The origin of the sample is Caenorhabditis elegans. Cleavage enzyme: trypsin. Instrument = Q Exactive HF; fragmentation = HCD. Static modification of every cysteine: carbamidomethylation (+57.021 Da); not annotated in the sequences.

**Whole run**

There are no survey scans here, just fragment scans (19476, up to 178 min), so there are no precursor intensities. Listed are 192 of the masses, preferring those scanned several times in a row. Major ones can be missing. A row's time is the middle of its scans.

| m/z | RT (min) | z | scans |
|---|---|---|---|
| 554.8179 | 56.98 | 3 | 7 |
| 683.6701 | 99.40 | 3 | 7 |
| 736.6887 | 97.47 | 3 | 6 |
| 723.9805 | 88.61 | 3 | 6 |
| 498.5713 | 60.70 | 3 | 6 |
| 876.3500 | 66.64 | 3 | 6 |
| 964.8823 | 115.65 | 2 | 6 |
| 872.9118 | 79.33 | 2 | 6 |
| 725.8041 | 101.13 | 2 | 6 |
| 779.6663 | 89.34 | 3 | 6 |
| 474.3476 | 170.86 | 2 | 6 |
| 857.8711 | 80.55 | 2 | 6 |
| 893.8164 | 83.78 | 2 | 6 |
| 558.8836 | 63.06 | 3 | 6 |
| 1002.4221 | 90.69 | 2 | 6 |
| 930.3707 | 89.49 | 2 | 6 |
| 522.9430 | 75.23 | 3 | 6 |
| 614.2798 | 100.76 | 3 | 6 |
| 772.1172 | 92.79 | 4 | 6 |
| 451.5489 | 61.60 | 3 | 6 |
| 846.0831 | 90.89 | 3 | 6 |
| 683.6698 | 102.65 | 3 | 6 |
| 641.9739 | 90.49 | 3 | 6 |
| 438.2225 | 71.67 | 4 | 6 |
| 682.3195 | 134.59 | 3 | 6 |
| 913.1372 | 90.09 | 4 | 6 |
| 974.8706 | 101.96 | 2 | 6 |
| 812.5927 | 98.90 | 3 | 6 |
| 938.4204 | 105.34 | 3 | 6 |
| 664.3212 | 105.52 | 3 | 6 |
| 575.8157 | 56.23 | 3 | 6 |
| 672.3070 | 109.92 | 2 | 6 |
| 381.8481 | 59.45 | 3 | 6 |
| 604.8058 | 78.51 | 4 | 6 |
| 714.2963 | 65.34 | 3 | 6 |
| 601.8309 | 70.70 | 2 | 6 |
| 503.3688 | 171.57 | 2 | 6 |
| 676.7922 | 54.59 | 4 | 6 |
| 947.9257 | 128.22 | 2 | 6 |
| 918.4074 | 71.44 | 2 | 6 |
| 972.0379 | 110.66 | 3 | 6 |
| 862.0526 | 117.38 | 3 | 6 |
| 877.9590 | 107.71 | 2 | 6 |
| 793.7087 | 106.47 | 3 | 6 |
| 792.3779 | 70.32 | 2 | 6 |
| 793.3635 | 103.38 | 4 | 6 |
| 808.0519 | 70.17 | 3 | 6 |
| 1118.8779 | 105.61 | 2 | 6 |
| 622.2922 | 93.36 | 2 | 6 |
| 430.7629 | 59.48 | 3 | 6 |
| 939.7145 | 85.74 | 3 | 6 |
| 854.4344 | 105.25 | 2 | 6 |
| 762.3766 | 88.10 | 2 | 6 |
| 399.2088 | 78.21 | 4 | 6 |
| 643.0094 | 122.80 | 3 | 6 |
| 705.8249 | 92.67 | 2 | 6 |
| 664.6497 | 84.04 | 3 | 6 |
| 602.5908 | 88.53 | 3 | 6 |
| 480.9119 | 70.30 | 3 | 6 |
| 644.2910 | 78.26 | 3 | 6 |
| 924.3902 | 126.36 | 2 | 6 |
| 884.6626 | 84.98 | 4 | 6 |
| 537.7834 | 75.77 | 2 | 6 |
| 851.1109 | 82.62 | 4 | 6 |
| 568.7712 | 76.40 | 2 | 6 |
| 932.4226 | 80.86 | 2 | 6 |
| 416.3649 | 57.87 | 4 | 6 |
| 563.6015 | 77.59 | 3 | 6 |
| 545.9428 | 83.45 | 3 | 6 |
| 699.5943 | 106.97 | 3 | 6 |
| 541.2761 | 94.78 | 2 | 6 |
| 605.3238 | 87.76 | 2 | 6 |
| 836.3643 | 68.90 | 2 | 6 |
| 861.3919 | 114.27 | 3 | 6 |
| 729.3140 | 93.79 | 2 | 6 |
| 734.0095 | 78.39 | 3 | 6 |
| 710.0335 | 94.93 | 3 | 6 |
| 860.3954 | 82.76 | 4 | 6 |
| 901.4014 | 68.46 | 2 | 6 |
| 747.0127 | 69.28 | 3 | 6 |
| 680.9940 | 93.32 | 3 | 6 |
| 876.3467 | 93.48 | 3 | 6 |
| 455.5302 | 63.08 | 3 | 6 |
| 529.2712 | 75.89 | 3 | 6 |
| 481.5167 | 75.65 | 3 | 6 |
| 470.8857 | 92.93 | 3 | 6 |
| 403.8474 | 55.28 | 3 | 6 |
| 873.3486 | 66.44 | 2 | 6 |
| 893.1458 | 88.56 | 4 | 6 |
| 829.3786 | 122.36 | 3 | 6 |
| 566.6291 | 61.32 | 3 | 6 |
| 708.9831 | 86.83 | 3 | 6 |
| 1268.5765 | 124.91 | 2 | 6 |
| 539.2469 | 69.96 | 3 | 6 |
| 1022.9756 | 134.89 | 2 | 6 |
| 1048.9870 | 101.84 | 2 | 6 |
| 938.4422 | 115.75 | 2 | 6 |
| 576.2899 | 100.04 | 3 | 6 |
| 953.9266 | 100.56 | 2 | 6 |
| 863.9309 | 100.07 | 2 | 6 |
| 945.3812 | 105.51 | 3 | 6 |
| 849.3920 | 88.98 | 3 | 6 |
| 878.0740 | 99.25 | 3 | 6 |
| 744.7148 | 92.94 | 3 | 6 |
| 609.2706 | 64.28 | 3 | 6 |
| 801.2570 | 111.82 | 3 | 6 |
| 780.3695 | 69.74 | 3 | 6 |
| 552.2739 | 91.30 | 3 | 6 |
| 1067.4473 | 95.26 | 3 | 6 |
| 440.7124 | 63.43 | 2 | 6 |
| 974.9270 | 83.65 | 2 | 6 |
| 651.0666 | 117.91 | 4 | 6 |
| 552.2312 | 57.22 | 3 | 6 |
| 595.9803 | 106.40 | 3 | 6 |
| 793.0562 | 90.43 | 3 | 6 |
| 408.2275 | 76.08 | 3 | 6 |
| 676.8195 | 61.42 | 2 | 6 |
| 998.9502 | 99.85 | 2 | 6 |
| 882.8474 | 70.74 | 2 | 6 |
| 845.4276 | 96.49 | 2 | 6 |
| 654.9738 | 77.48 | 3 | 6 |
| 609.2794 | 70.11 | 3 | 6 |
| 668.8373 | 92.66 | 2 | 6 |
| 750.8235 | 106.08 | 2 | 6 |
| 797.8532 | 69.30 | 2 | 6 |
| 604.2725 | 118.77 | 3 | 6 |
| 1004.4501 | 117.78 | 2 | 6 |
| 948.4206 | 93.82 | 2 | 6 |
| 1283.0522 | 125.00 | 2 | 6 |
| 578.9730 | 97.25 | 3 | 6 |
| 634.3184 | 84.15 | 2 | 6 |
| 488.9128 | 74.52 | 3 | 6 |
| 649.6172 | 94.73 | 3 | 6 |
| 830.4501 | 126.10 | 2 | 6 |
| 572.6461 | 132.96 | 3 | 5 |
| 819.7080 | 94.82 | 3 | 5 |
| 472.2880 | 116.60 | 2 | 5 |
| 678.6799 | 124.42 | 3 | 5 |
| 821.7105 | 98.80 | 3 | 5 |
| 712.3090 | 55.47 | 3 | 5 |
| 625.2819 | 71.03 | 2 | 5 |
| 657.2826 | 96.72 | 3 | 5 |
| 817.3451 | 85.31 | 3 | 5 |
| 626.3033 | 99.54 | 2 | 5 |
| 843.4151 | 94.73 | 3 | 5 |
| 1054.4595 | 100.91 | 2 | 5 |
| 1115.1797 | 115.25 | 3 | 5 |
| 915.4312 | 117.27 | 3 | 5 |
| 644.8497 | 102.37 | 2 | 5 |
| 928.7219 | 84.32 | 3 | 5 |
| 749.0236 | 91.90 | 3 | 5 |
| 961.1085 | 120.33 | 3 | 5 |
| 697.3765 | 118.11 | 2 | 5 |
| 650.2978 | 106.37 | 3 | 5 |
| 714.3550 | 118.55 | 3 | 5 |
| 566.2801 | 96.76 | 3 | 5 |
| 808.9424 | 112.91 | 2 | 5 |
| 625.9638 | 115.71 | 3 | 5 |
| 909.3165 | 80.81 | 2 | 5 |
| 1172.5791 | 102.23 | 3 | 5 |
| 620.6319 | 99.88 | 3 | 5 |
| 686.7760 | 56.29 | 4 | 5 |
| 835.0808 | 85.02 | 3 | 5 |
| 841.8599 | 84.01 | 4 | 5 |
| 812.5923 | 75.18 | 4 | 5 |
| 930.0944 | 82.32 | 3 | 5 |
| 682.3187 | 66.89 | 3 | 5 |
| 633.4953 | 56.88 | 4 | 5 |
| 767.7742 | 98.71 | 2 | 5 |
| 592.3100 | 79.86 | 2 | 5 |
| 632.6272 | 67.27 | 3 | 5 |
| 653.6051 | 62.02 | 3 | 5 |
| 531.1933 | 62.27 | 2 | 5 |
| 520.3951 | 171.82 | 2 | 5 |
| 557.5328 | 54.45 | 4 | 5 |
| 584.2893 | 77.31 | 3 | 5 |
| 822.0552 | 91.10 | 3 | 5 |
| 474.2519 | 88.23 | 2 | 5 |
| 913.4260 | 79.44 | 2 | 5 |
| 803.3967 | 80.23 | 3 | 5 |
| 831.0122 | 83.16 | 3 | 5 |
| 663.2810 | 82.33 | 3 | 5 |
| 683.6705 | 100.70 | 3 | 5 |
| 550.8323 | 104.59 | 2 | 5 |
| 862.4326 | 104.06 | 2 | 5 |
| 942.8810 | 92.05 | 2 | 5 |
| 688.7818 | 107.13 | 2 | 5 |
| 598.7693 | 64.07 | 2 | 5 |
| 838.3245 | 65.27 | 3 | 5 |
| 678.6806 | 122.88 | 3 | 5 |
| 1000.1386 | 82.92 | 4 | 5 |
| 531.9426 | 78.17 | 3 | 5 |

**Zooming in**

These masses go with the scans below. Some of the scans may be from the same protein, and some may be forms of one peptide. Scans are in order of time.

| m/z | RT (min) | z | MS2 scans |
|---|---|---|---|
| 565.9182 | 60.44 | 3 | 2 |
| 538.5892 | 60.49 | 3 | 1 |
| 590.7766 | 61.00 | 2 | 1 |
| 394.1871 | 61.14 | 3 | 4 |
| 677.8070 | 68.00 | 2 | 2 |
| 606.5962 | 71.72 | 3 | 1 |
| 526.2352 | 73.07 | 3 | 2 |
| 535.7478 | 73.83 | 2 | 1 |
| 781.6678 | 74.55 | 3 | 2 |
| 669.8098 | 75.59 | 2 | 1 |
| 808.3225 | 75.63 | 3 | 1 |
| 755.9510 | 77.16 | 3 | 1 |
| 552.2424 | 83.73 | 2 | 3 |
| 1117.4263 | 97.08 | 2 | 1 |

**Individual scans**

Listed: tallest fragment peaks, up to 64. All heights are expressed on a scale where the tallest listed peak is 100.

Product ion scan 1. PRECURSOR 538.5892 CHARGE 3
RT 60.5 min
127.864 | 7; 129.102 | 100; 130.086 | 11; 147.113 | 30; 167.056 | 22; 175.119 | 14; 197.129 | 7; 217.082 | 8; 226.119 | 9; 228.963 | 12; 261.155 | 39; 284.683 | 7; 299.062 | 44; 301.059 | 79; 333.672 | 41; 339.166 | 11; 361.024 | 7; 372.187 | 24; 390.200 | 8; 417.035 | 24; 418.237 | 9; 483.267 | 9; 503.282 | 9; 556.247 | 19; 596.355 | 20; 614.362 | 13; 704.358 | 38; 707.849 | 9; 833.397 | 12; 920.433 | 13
Likeliest peptide: KRS[Phospho]EISESNIENK (90%) / KRSEIS[Phospho]ESNIENK (5%)
These differ only in where the modification sits.
Protein: DUF38 domain-containing protein (fbxa-136, G5EGC2)
Ions assigned under the best match: {"129.102": "y1-H2O", "130.086": "y1-NH3", "147.113": "y1", "261.155": "y2", "372.187": "y3-H2O", "390.200": "y3", "483.267": "b4-H3PO4", "503.282": "y4", "556.247": "b9²⁺", "596.355": "b5-H3PO4", "704.358": "y6", "833.397": "y7", "920.433": "y8"}

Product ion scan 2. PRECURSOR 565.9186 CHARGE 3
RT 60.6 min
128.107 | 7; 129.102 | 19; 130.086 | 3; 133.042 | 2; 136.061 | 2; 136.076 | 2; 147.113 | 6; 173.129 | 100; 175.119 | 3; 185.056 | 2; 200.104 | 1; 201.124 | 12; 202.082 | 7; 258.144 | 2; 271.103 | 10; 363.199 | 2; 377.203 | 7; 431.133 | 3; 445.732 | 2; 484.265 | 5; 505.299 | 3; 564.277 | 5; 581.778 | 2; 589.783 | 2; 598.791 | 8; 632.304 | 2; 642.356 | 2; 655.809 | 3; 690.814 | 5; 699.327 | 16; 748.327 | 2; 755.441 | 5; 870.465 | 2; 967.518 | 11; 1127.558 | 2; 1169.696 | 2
Likeliest peptide: SISNS[Phospho]CPDLHKTEK (98%)
Protein: Ricin B-type lectin domain-containing protein (vps-13d, A0A2K5ATR5)
Ions assigned: {"129.102": "y1-H2O", "130.086": "y1-NH3", "133.042": "C(cam) immonium", "147.113": "y1", "173.129": "a2", "201.124": "b2", "202.082": "internal SN", "258.144": "y2-H2O", "377.203": "y3", "484.265": "y8²⁺", "505.299": "y4", "564.277": "y9²⁺", "598.791": "y10-H3PO4²⁺", "642.356": "y5", "655.809": "y11-H3PO4²⁺", "699.327": "y12-H3PO4²⁺", "748.327": "y12²⁺", "755.441": "y6", "870.465": "y7", "967.518": "y8", "1127.558": "y9"}

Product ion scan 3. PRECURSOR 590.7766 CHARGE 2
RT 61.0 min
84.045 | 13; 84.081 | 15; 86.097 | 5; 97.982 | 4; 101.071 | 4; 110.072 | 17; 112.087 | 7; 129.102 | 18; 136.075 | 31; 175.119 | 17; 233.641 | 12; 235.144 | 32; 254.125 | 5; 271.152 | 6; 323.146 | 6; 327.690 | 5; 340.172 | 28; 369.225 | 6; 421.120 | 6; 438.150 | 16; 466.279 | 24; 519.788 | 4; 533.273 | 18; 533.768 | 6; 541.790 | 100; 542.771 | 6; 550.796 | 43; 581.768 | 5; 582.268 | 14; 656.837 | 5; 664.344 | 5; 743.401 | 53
Likeliest peptide: NRS[Phospho]PPSLSSR (90%)
Protein: Uncharacterized protein (CELE_Y39A3CL.7, Q965X1)
Ions assigned: {"86.097": "L/I immonium", "112.087": "R-NH3 immonium", "175.119": "y1", "254.125": "b2-NH3", "271.152": "b2", "340.172": "b3-H3PO4", "421.120": "b3-NH3", "438.150": "b3", "541.790": "prec-H3PO4²⁺", "581.768": "prec-H2O²⁺", "582.268": "prec-NH3²⁺", "743.401": "y7"}

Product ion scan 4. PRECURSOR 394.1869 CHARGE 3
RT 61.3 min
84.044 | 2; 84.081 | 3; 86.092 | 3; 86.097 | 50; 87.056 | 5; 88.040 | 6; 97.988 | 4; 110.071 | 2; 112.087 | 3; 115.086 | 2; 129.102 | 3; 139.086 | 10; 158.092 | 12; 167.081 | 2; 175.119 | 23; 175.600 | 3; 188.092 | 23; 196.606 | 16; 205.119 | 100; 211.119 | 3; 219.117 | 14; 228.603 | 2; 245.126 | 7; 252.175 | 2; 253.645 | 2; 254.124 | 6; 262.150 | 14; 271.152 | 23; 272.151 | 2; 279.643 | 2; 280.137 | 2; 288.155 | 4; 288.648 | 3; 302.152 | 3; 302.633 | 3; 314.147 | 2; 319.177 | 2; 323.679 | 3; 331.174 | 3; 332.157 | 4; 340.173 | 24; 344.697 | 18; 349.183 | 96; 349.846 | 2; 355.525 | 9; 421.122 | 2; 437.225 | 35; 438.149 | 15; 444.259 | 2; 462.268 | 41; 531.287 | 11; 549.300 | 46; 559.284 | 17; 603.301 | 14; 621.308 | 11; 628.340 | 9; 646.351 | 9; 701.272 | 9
The same neutral mass as scan 3, in a different charge state and at about the same time. Shared peaks include scan 3's b2, b3 and y1.
Likeliest peptide: NRS[Phospho]PPSLSSR (99%)
Protein: Uncharacterized protein (CELE_Y39A3CL.7, Q965X1)
Ions assigned: {"86.097": "L/I immonium", "87.056": "a1", "112.087": "R-NH3 immonium", "158.092": "y1-NH3", "175.119": "y1", "219.117": "b4-H3PO4²⁺", "245.126": "y2-NH3", "254.124": "b2-NH3", "262.150": "y2", "271.152": "b2", "288.155": "internal SLS", "323.679": "y6²⁺", "331.174": "y3-H2O", "332.157": "y3-NH3", "340.173": "b3-H3PO4", "349.183": "y3", "421.122": "b3-NH3", "437.225": "b4-H3PO4", "438.149": "b3", "444.259": "y4-H2O", "462.268": "y4", "531.287": "y5-H2O", "549.300": "y5", "621.308": "b6-H3PO4", "628.340": "y6-H2O", "646.351": "y6", "701.272": "b6-H2O"}

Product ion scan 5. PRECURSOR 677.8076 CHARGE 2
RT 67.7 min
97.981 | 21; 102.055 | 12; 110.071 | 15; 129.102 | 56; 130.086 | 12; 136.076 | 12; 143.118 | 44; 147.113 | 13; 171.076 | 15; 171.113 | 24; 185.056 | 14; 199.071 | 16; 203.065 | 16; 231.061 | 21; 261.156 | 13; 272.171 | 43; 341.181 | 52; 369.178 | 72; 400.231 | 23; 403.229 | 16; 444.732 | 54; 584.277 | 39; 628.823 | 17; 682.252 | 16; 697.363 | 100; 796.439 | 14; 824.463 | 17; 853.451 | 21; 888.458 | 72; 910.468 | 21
Likeliest peptide: AVS[Phospho]EPM[Oxidation]IQAANK (90%)
Protein: Ricin B-type lectin domain-containing protein (vps-13d, A0A2K5ATR5)
Ions assigned: {"102.055": "E immonium", "129.102": "y1-H2O", "130.086": "y1-NH3", "143.118": "a2", "147.113": "y1", "171.113": "b2", "261.156": "y2", "369.178": "b4-H3PO4", "403.229": "y4", "444.732": "y8²⁺", "628.823": "prec-H3PO4²⁺", "824.463": "y8-CH4SO", "888.458": "y8"}

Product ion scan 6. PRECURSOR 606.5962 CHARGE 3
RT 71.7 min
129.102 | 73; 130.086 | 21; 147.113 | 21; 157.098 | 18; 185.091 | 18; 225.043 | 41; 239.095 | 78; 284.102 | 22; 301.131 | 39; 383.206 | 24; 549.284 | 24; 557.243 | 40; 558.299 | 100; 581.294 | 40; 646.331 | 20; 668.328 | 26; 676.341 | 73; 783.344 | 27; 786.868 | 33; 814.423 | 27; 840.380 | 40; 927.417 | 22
Likeliest peptide: FPRPES[Phospho]PSGDSPSYSK (90%)
Protein: C-terminal-binding protein 1 (ctbp-1, Q20595)
Ions assigned: {"129.102": "y1-H2O", "130.086": "y1-NH3", "147.113": "y1", "383.206": "internal RPE", "581.294": "y5", "668.328": "y6", "783.344": "y7", "786.868": "y15-H3PO4²⁺", "840.380": "y8", "927.417": "y9"}

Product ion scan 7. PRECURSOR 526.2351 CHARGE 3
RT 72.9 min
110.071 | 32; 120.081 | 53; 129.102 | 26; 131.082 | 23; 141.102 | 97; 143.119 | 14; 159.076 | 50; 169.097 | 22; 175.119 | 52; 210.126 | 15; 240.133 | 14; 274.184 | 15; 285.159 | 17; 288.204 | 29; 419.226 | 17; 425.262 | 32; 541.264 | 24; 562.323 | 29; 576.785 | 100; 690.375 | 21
Likeliest peptide: ASS[Phospho]VADFEQHHIR (75%) / AS[Phospho]SVADFEQHHIR (20%)
These differ only in where the modification sits.
Protein: Major facilitator superfamily (MFS) profile domain-containing protein (mfsc-1, D1MN75)
Ions assigned under the best match: {"110.071": "H immonium", "120.081": "F immonium", "131.082": "a2", "159.076": "b2", "175.119": "y1", "288.204": "y2", "425.262": "y3", "541.264": "y8²⁺", "562.323": "y4", "576.785": "y9²⁺", "690.375": "y5"}

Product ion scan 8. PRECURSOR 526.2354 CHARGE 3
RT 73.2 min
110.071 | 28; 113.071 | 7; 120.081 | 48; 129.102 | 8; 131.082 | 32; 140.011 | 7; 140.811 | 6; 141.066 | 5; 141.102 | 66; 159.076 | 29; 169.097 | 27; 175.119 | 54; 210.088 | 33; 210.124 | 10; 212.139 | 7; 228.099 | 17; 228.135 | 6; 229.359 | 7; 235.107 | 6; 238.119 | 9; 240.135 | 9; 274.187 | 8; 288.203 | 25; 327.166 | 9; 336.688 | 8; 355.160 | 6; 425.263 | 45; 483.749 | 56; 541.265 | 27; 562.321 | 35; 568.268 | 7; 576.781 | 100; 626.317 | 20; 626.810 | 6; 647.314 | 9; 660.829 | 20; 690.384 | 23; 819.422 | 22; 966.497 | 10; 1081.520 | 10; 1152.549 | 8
Likeliest peptide: ASS[Phospho]VADFEQHHIR (98%)
Protein: Major facilitator superfamily (MFS) profile domain-containing protein (mfsc-1, D1MN75)
Ions assigned: {"110.071": "H immonium", "120.081": "F immonium", "131.082": "a2", "141.066": "b2-H2O", "159.076": "b2", "175.119": "y1", "228.099": "b3-H3PO4", "288.203": "y2", "327.166": "b4-H3PO4", "425.263": "y3", "483.749": "y7²⁺", "541.265": "y8²⁺", "562.321": "y4", "568.268": "y9-NH3²⁺", "576.781": "y9²⁺", "626.317": "y10²⁺", "660.829": "y11-H3PO4²⁺", "690.384": "y5", "819.422": "y6", "966.497": "y7", "1081.520": "y8", "1152.549": "y9"}

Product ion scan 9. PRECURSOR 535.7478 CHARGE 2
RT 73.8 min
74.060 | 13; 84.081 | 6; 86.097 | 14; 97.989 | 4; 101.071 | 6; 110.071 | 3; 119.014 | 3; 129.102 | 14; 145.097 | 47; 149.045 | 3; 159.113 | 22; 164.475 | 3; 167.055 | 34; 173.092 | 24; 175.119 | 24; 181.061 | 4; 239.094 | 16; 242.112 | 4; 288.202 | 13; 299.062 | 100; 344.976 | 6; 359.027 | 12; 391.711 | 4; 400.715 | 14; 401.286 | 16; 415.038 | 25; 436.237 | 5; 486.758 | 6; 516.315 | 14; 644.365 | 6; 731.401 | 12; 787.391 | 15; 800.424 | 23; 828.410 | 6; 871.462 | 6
Likeliest peptide: TAS[Phospho]SQDLLR (98%)
Protein: SNF-related serine/threonine-protein kinase (CELE_ZK524.4, G5EFV2)
Ions assigned: {"74.060": "a1", "86.097": "L/I immonium", "101.071": "Q immonium", "145.097": "a2", "173.092": "b2", "175.119": "y1", "242.112": "b3-H3PO4", "288.202": "y2", "400.715": "y7-H3PO4²⁺", "401.286": "y3", "436.237": "y8-H3PO4²⁺", "486.758": "prec-H3PO4²⁺", "516.315": "y4", "644.365": "y5", "731.401": "y6", "800.424": "y7-H3PO4", "871.462": "y8-H3PO4"}

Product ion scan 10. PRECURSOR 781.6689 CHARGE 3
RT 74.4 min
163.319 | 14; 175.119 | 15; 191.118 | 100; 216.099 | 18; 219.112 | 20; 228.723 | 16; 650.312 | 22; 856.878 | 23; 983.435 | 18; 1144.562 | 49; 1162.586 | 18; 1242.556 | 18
Likeliest peptide: AFQSVNDDSHPNS[Phospho]LTTSTADR (60%) / AFQSVNDDSHPNSLT[Phospho]TSTADR (20%)
These differ only in where the modification sits.
Protein: Calcium-transporting ATPase (mca-2, O76833), if the peptide is right
Ions assigned under the best match: {"175.119": "y1", "191.118": "a2", "216.099": "internal QS", "219.112": "b2", "650.312": "y6", "856.878": "y16-H3PO4²⁺", "1144.562": "y11-H3PO4", "1242.556": "y11"}

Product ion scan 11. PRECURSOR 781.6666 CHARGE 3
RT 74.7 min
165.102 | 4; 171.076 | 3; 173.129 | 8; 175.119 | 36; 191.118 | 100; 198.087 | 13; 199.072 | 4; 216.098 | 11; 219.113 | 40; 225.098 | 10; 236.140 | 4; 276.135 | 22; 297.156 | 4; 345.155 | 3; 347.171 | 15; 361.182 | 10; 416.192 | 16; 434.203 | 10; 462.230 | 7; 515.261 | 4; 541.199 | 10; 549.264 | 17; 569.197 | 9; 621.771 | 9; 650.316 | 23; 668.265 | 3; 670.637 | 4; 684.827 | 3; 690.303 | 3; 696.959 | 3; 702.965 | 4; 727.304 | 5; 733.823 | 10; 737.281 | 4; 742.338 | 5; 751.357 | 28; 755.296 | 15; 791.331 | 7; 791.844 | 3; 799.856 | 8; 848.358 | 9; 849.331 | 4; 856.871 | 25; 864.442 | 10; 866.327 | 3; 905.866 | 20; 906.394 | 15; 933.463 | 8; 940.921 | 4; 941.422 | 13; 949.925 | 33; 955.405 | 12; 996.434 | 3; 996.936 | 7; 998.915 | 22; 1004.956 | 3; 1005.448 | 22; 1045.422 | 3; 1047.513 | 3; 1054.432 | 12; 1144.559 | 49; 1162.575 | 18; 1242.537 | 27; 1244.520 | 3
Likeliest peptide: AFQSVNDDSHPNS[Phospho]LTTSTADR (99%)
Protein: Calcium-transporting ATPase (mca-2, O76833)
Ions assigned: {"175.119": "y1", "191.118": "a2", "198.087": "internal QS-H2O", "216.098": "internal QS", "219.113": "b2", "225.098": "internal SH", "276.135": "internal FQ", "347.171": "b3", "361.182": "y3", "416.192": "b4-H2O", "434.203": "b4", "462.230": "y4", "515.261": "b5-H2O", "549.264": "y5", "621.771": "y11²⁺", "650.316": "y6", "684.827": "y13-H3PO4²⁺", "690.303": "y12²⁺", "733.823": "y13²⁺", "742.338": "y14-H3PO4²⁺", "751.357": "y7", "791.331": "y14²⁺", "799.856": "y15-H3PO4²⁺", "856.871": "y16-H3PO4²⁺", "864.442": "y8", "905.866": "y16²⁺", "933.463": "y9-H3PO4", "949.925": "y18-H3PO4²⁺", "955.405": "y17²⁺", "998.915": "y18²⁺", "1047.513": "y10-H3PO4", "1054.432": "y19-NH3²⁺", "1144.559": "y11-H3PO4", "1242.537": "y11"}

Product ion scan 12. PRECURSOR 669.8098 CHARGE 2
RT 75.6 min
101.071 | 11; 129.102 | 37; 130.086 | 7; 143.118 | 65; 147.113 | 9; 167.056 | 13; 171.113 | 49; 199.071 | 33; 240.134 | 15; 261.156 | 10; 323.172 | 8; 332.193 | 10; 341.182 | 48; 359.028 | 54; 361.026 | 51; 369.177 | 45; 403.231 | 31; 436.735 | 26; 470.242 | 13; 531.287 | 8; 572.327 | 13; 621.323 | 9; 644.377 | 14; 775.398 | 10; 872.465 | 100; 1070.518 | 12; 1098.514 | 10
Compared with scan 5, this peptide measures about 16.00 Da lighter. The peaks in common include scan 5's b2, y1, y2 and y4. Moved by the same mass, divided by the ion's charge: scan 5's y8 to 872.465, y8²⁺ to 436.735.
Likeliest peptide: AVS[Phospho]EPMIQAANK (99%)
Protein: Ricin B-type lectin domain-containing protein (vps-13d, A0A2K5ATR5)
Ions assigned: {"101.071": "Q immonium", "129.102": "y1-H2O", "130.086": "y1-NH3", "143.118": "a2", "147.113": "y1", "171.113": "b2", "240.134": "b3-H3PO4", "261.156": "y2", "332.193": "y3", "369.177": "b4-H3PO4", "403.231": "y4", "436.735": "y8²⁺", "470.242": "internal PMIQ", "531.287": "y5", "644.377": "y6", "872.465": "y8", "1070.518": "y10-H3PO4"}

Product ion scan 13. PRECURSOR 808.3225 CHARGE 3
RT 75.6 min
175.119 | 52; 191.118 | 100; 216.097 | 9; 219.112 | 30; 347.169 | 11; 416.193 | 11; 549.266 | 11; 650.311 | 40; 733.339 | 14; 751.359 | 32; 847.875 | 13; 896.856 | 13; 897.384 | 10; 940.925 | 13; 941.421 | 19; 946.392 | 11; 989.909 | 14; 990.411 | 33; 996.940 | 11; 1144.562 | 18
Relative to scan 11, this peptide measures about 79.97 Da heavier. The peaks in common include that scan's b2, b3, y1, y5, y6 and y7.
Likeliest peptide: AFQSVNDDS[Phospho]HPNS[Phospho]LTTSTADR (80%) / AFQS[Phospho]VNDDSHPNS[Phospho]LTTSTADR (5%)
These differ only in where the modification sits.
Protein: Calcium-transporting ATPase (mca-2, O76833)
Ions assigned under the best match: {"175.119": "y1", "191.118": "a2", "216.097": "internal QS", "219.112": "b2", "347.169": "b3", "416.193": "b4-H2O", "549.266": "y5", "650.311": "y6", "751.359": "y7", "896.856": "y16-H3PO4²⁺", "946.392": "b9-H3PO4", "989.909": "y18-H3PO4²⁺", "1144.562": "y11-H3PO4"}

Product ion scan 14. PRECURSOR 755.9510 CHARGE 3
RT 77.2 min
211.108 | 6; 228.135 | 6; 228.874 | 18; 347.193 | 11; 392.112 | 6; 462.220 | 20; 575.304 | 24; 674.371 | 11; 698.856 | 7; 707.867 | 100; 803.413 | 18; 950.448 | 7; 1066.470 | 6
Likeliest peptide: VQS[Phospho]DGDENM[Oxidation]EDM[Oxidation]EVIDAEK (90%)
Protein: C-terminal-binding protein 1 (ctbp-1, Q20595)
Ions assigned: {"211.108": "b2-NH3", "228.135": "b2", "347.193": "y3", "392.112": "internal M[Oxidation]ED", "462.220": "y4", "575.304": "y5", "674.371": "y6", "803.413": "y7", "950.448": "y8"}

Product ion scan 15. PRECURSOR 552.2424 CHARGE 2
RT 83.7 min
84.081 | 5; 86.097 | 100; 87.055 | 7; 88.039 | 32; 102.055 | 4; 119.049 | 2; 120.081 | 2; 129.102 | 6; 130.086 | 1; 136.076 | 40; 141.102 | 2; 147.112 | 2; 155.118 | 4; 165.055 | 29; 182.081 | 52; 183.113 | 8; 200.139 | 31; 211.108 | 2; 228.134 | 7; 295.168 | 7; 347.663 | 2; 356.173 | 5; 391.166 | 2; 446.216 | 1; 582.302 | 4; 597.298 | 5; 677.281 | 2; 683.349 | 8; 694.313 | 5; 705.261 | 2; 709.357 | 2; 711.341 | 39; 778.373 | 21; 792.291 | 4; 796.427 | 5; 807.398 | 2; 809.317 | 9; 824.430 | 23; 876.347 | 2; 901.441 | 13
Likeliest peptide: NIS[Phospho]REELY (99%)
Protein: MARVEL domain-containing protein (CELE_K04G2.9, Q21228)
Ions assigned: {"86.097": "L/I immonium", "87.055": "a1", "102.055": "E immonium", "136.076": "Y immonium", "182.081": "y1", "200.139": "a2", "211.108": "b2-NH3", "228.134": "b2", "295.168": "y2", "356.173": "b6-H3PO4²⁺", "582.302": "b5-H3PO4", "709.357": "y5", "711.341": "b6-H3PO4", "778.373": "y6-H3PO4", "792.291": "b6-NH3", "809.317": "b6", "824.430": "b7-H3PO4", "876.347": "y6"}

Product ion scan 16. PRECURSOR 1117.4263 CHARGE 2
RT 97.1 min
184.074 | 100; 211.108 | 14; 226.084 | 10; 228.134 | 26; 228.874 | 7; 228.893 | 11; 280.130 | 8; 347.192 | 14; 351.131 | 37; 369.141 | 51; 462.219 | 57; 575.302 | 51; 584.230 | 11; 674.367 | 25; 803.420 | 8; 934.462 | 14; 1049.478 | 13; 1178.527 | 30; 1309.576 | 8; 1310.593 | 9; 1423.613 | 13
Compared with scan 14, this peptide measures about 31.99 Da lighter. The peaks in common include that scan's b2, y3, y4, y5, y6 and y7.
Likeliest peptide: VQS[Phospho]DGDENMEDMEVIDAEK (99%)
Protein: C-terminal-binding protein 1 (ctbp-1, Q20595)
Ions assigned: {"211.108": "b2-NH3", "228.134": "b2", "347.192": "y3", "462.219": "y4", "575.302": "y5", "584.230": "b6-H3PO4", "674.367": "y6", "803.420": "y7", "934.462": "y8", "1049.478": "y9", "1178.527": "y10", "1309.576": "y11", "1423.613": "y12"}

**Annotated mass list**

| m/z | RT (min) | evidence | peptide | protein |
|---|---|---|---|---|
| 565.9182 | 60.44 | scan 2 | SISNS[Phospho]CPDLHKTEK | vps-13d |
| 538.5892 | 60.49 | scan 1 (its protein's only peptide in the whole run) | KRS[Phospho]EISESNIENK (site uncertain) | fbxa-136 (rests on one peptide) |
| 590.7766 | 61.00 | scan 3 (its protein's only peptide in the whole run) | NRS[Phospho]PPSLSSR | Uncharacterized protein (Q965X1) (rests on one peptide) |
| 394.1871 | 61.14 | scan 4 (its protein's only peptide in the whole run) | NRS[Phospho]PPSLSSR | Uncharacterized protein (Q965X1) (rests on one peptide) |
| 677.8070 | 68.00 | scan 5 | AVS[Phospho]EPM[Oxidation]IQAANK | vps-13d |
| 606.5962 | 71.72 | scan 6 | FPRPES[Phospho]PSGDSPSYSK | ctbp-1 |
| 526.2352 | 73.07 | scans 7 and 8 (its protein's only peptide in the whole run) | ASS[Phospho]VADFEQHHIR | mfsc-1 (rests on one peptide) |
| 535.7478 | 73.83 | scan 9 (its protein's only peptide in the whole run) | TAS[Phospho]SQDLLR | SNF-related serine/threonine-protein kinase (G5EFV2) (rests on one peptide) |
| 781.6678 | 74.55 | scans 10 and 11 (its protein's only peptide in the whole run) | AFQSVNDDSHPNS[Phospho]LTTSTADR | mca-2 (rests on one peptide) |
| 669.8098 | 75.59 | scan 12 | AVS[Phospho]EPMIQAANK | vps-13d |
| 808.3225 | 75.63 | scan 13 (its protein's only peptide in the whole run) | AFQSVNDDS[Phospho]HPNS[Phospho]LTTSTADR (site uncertain) | mca-2 (rests on one peptide) |
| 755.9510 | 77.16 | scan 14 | VQS[Phospho]DGDENM[Oxidation]EDM[Oxidation]EVIDAEK | ctbp-1 |
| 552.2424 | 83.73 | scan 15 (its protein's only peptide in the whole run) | NIS[Phospho]REELY | MARVEL domain-containing protein (Q21228) (rests on one peptide) |
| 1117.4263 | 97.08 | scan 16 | VQS[Phospho]DGDENMEDMEVIDAEK | ctbp-1 |

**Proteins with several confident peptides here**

- Scans 2, 5 and 12: 2 peptides of Ricin B-type lectin domain-containing protein (vps-13d, A0A2K5ATR5). These scans cover residues 842-855 and 2708-2719 of its 3314 residues.
- Scans 6, 14 and 16: 2 peptides of C-terminal-binding protein 1 (ctbp-1, Q20595). These scans cover residues 106-121 and 674-692 of its 727 residues.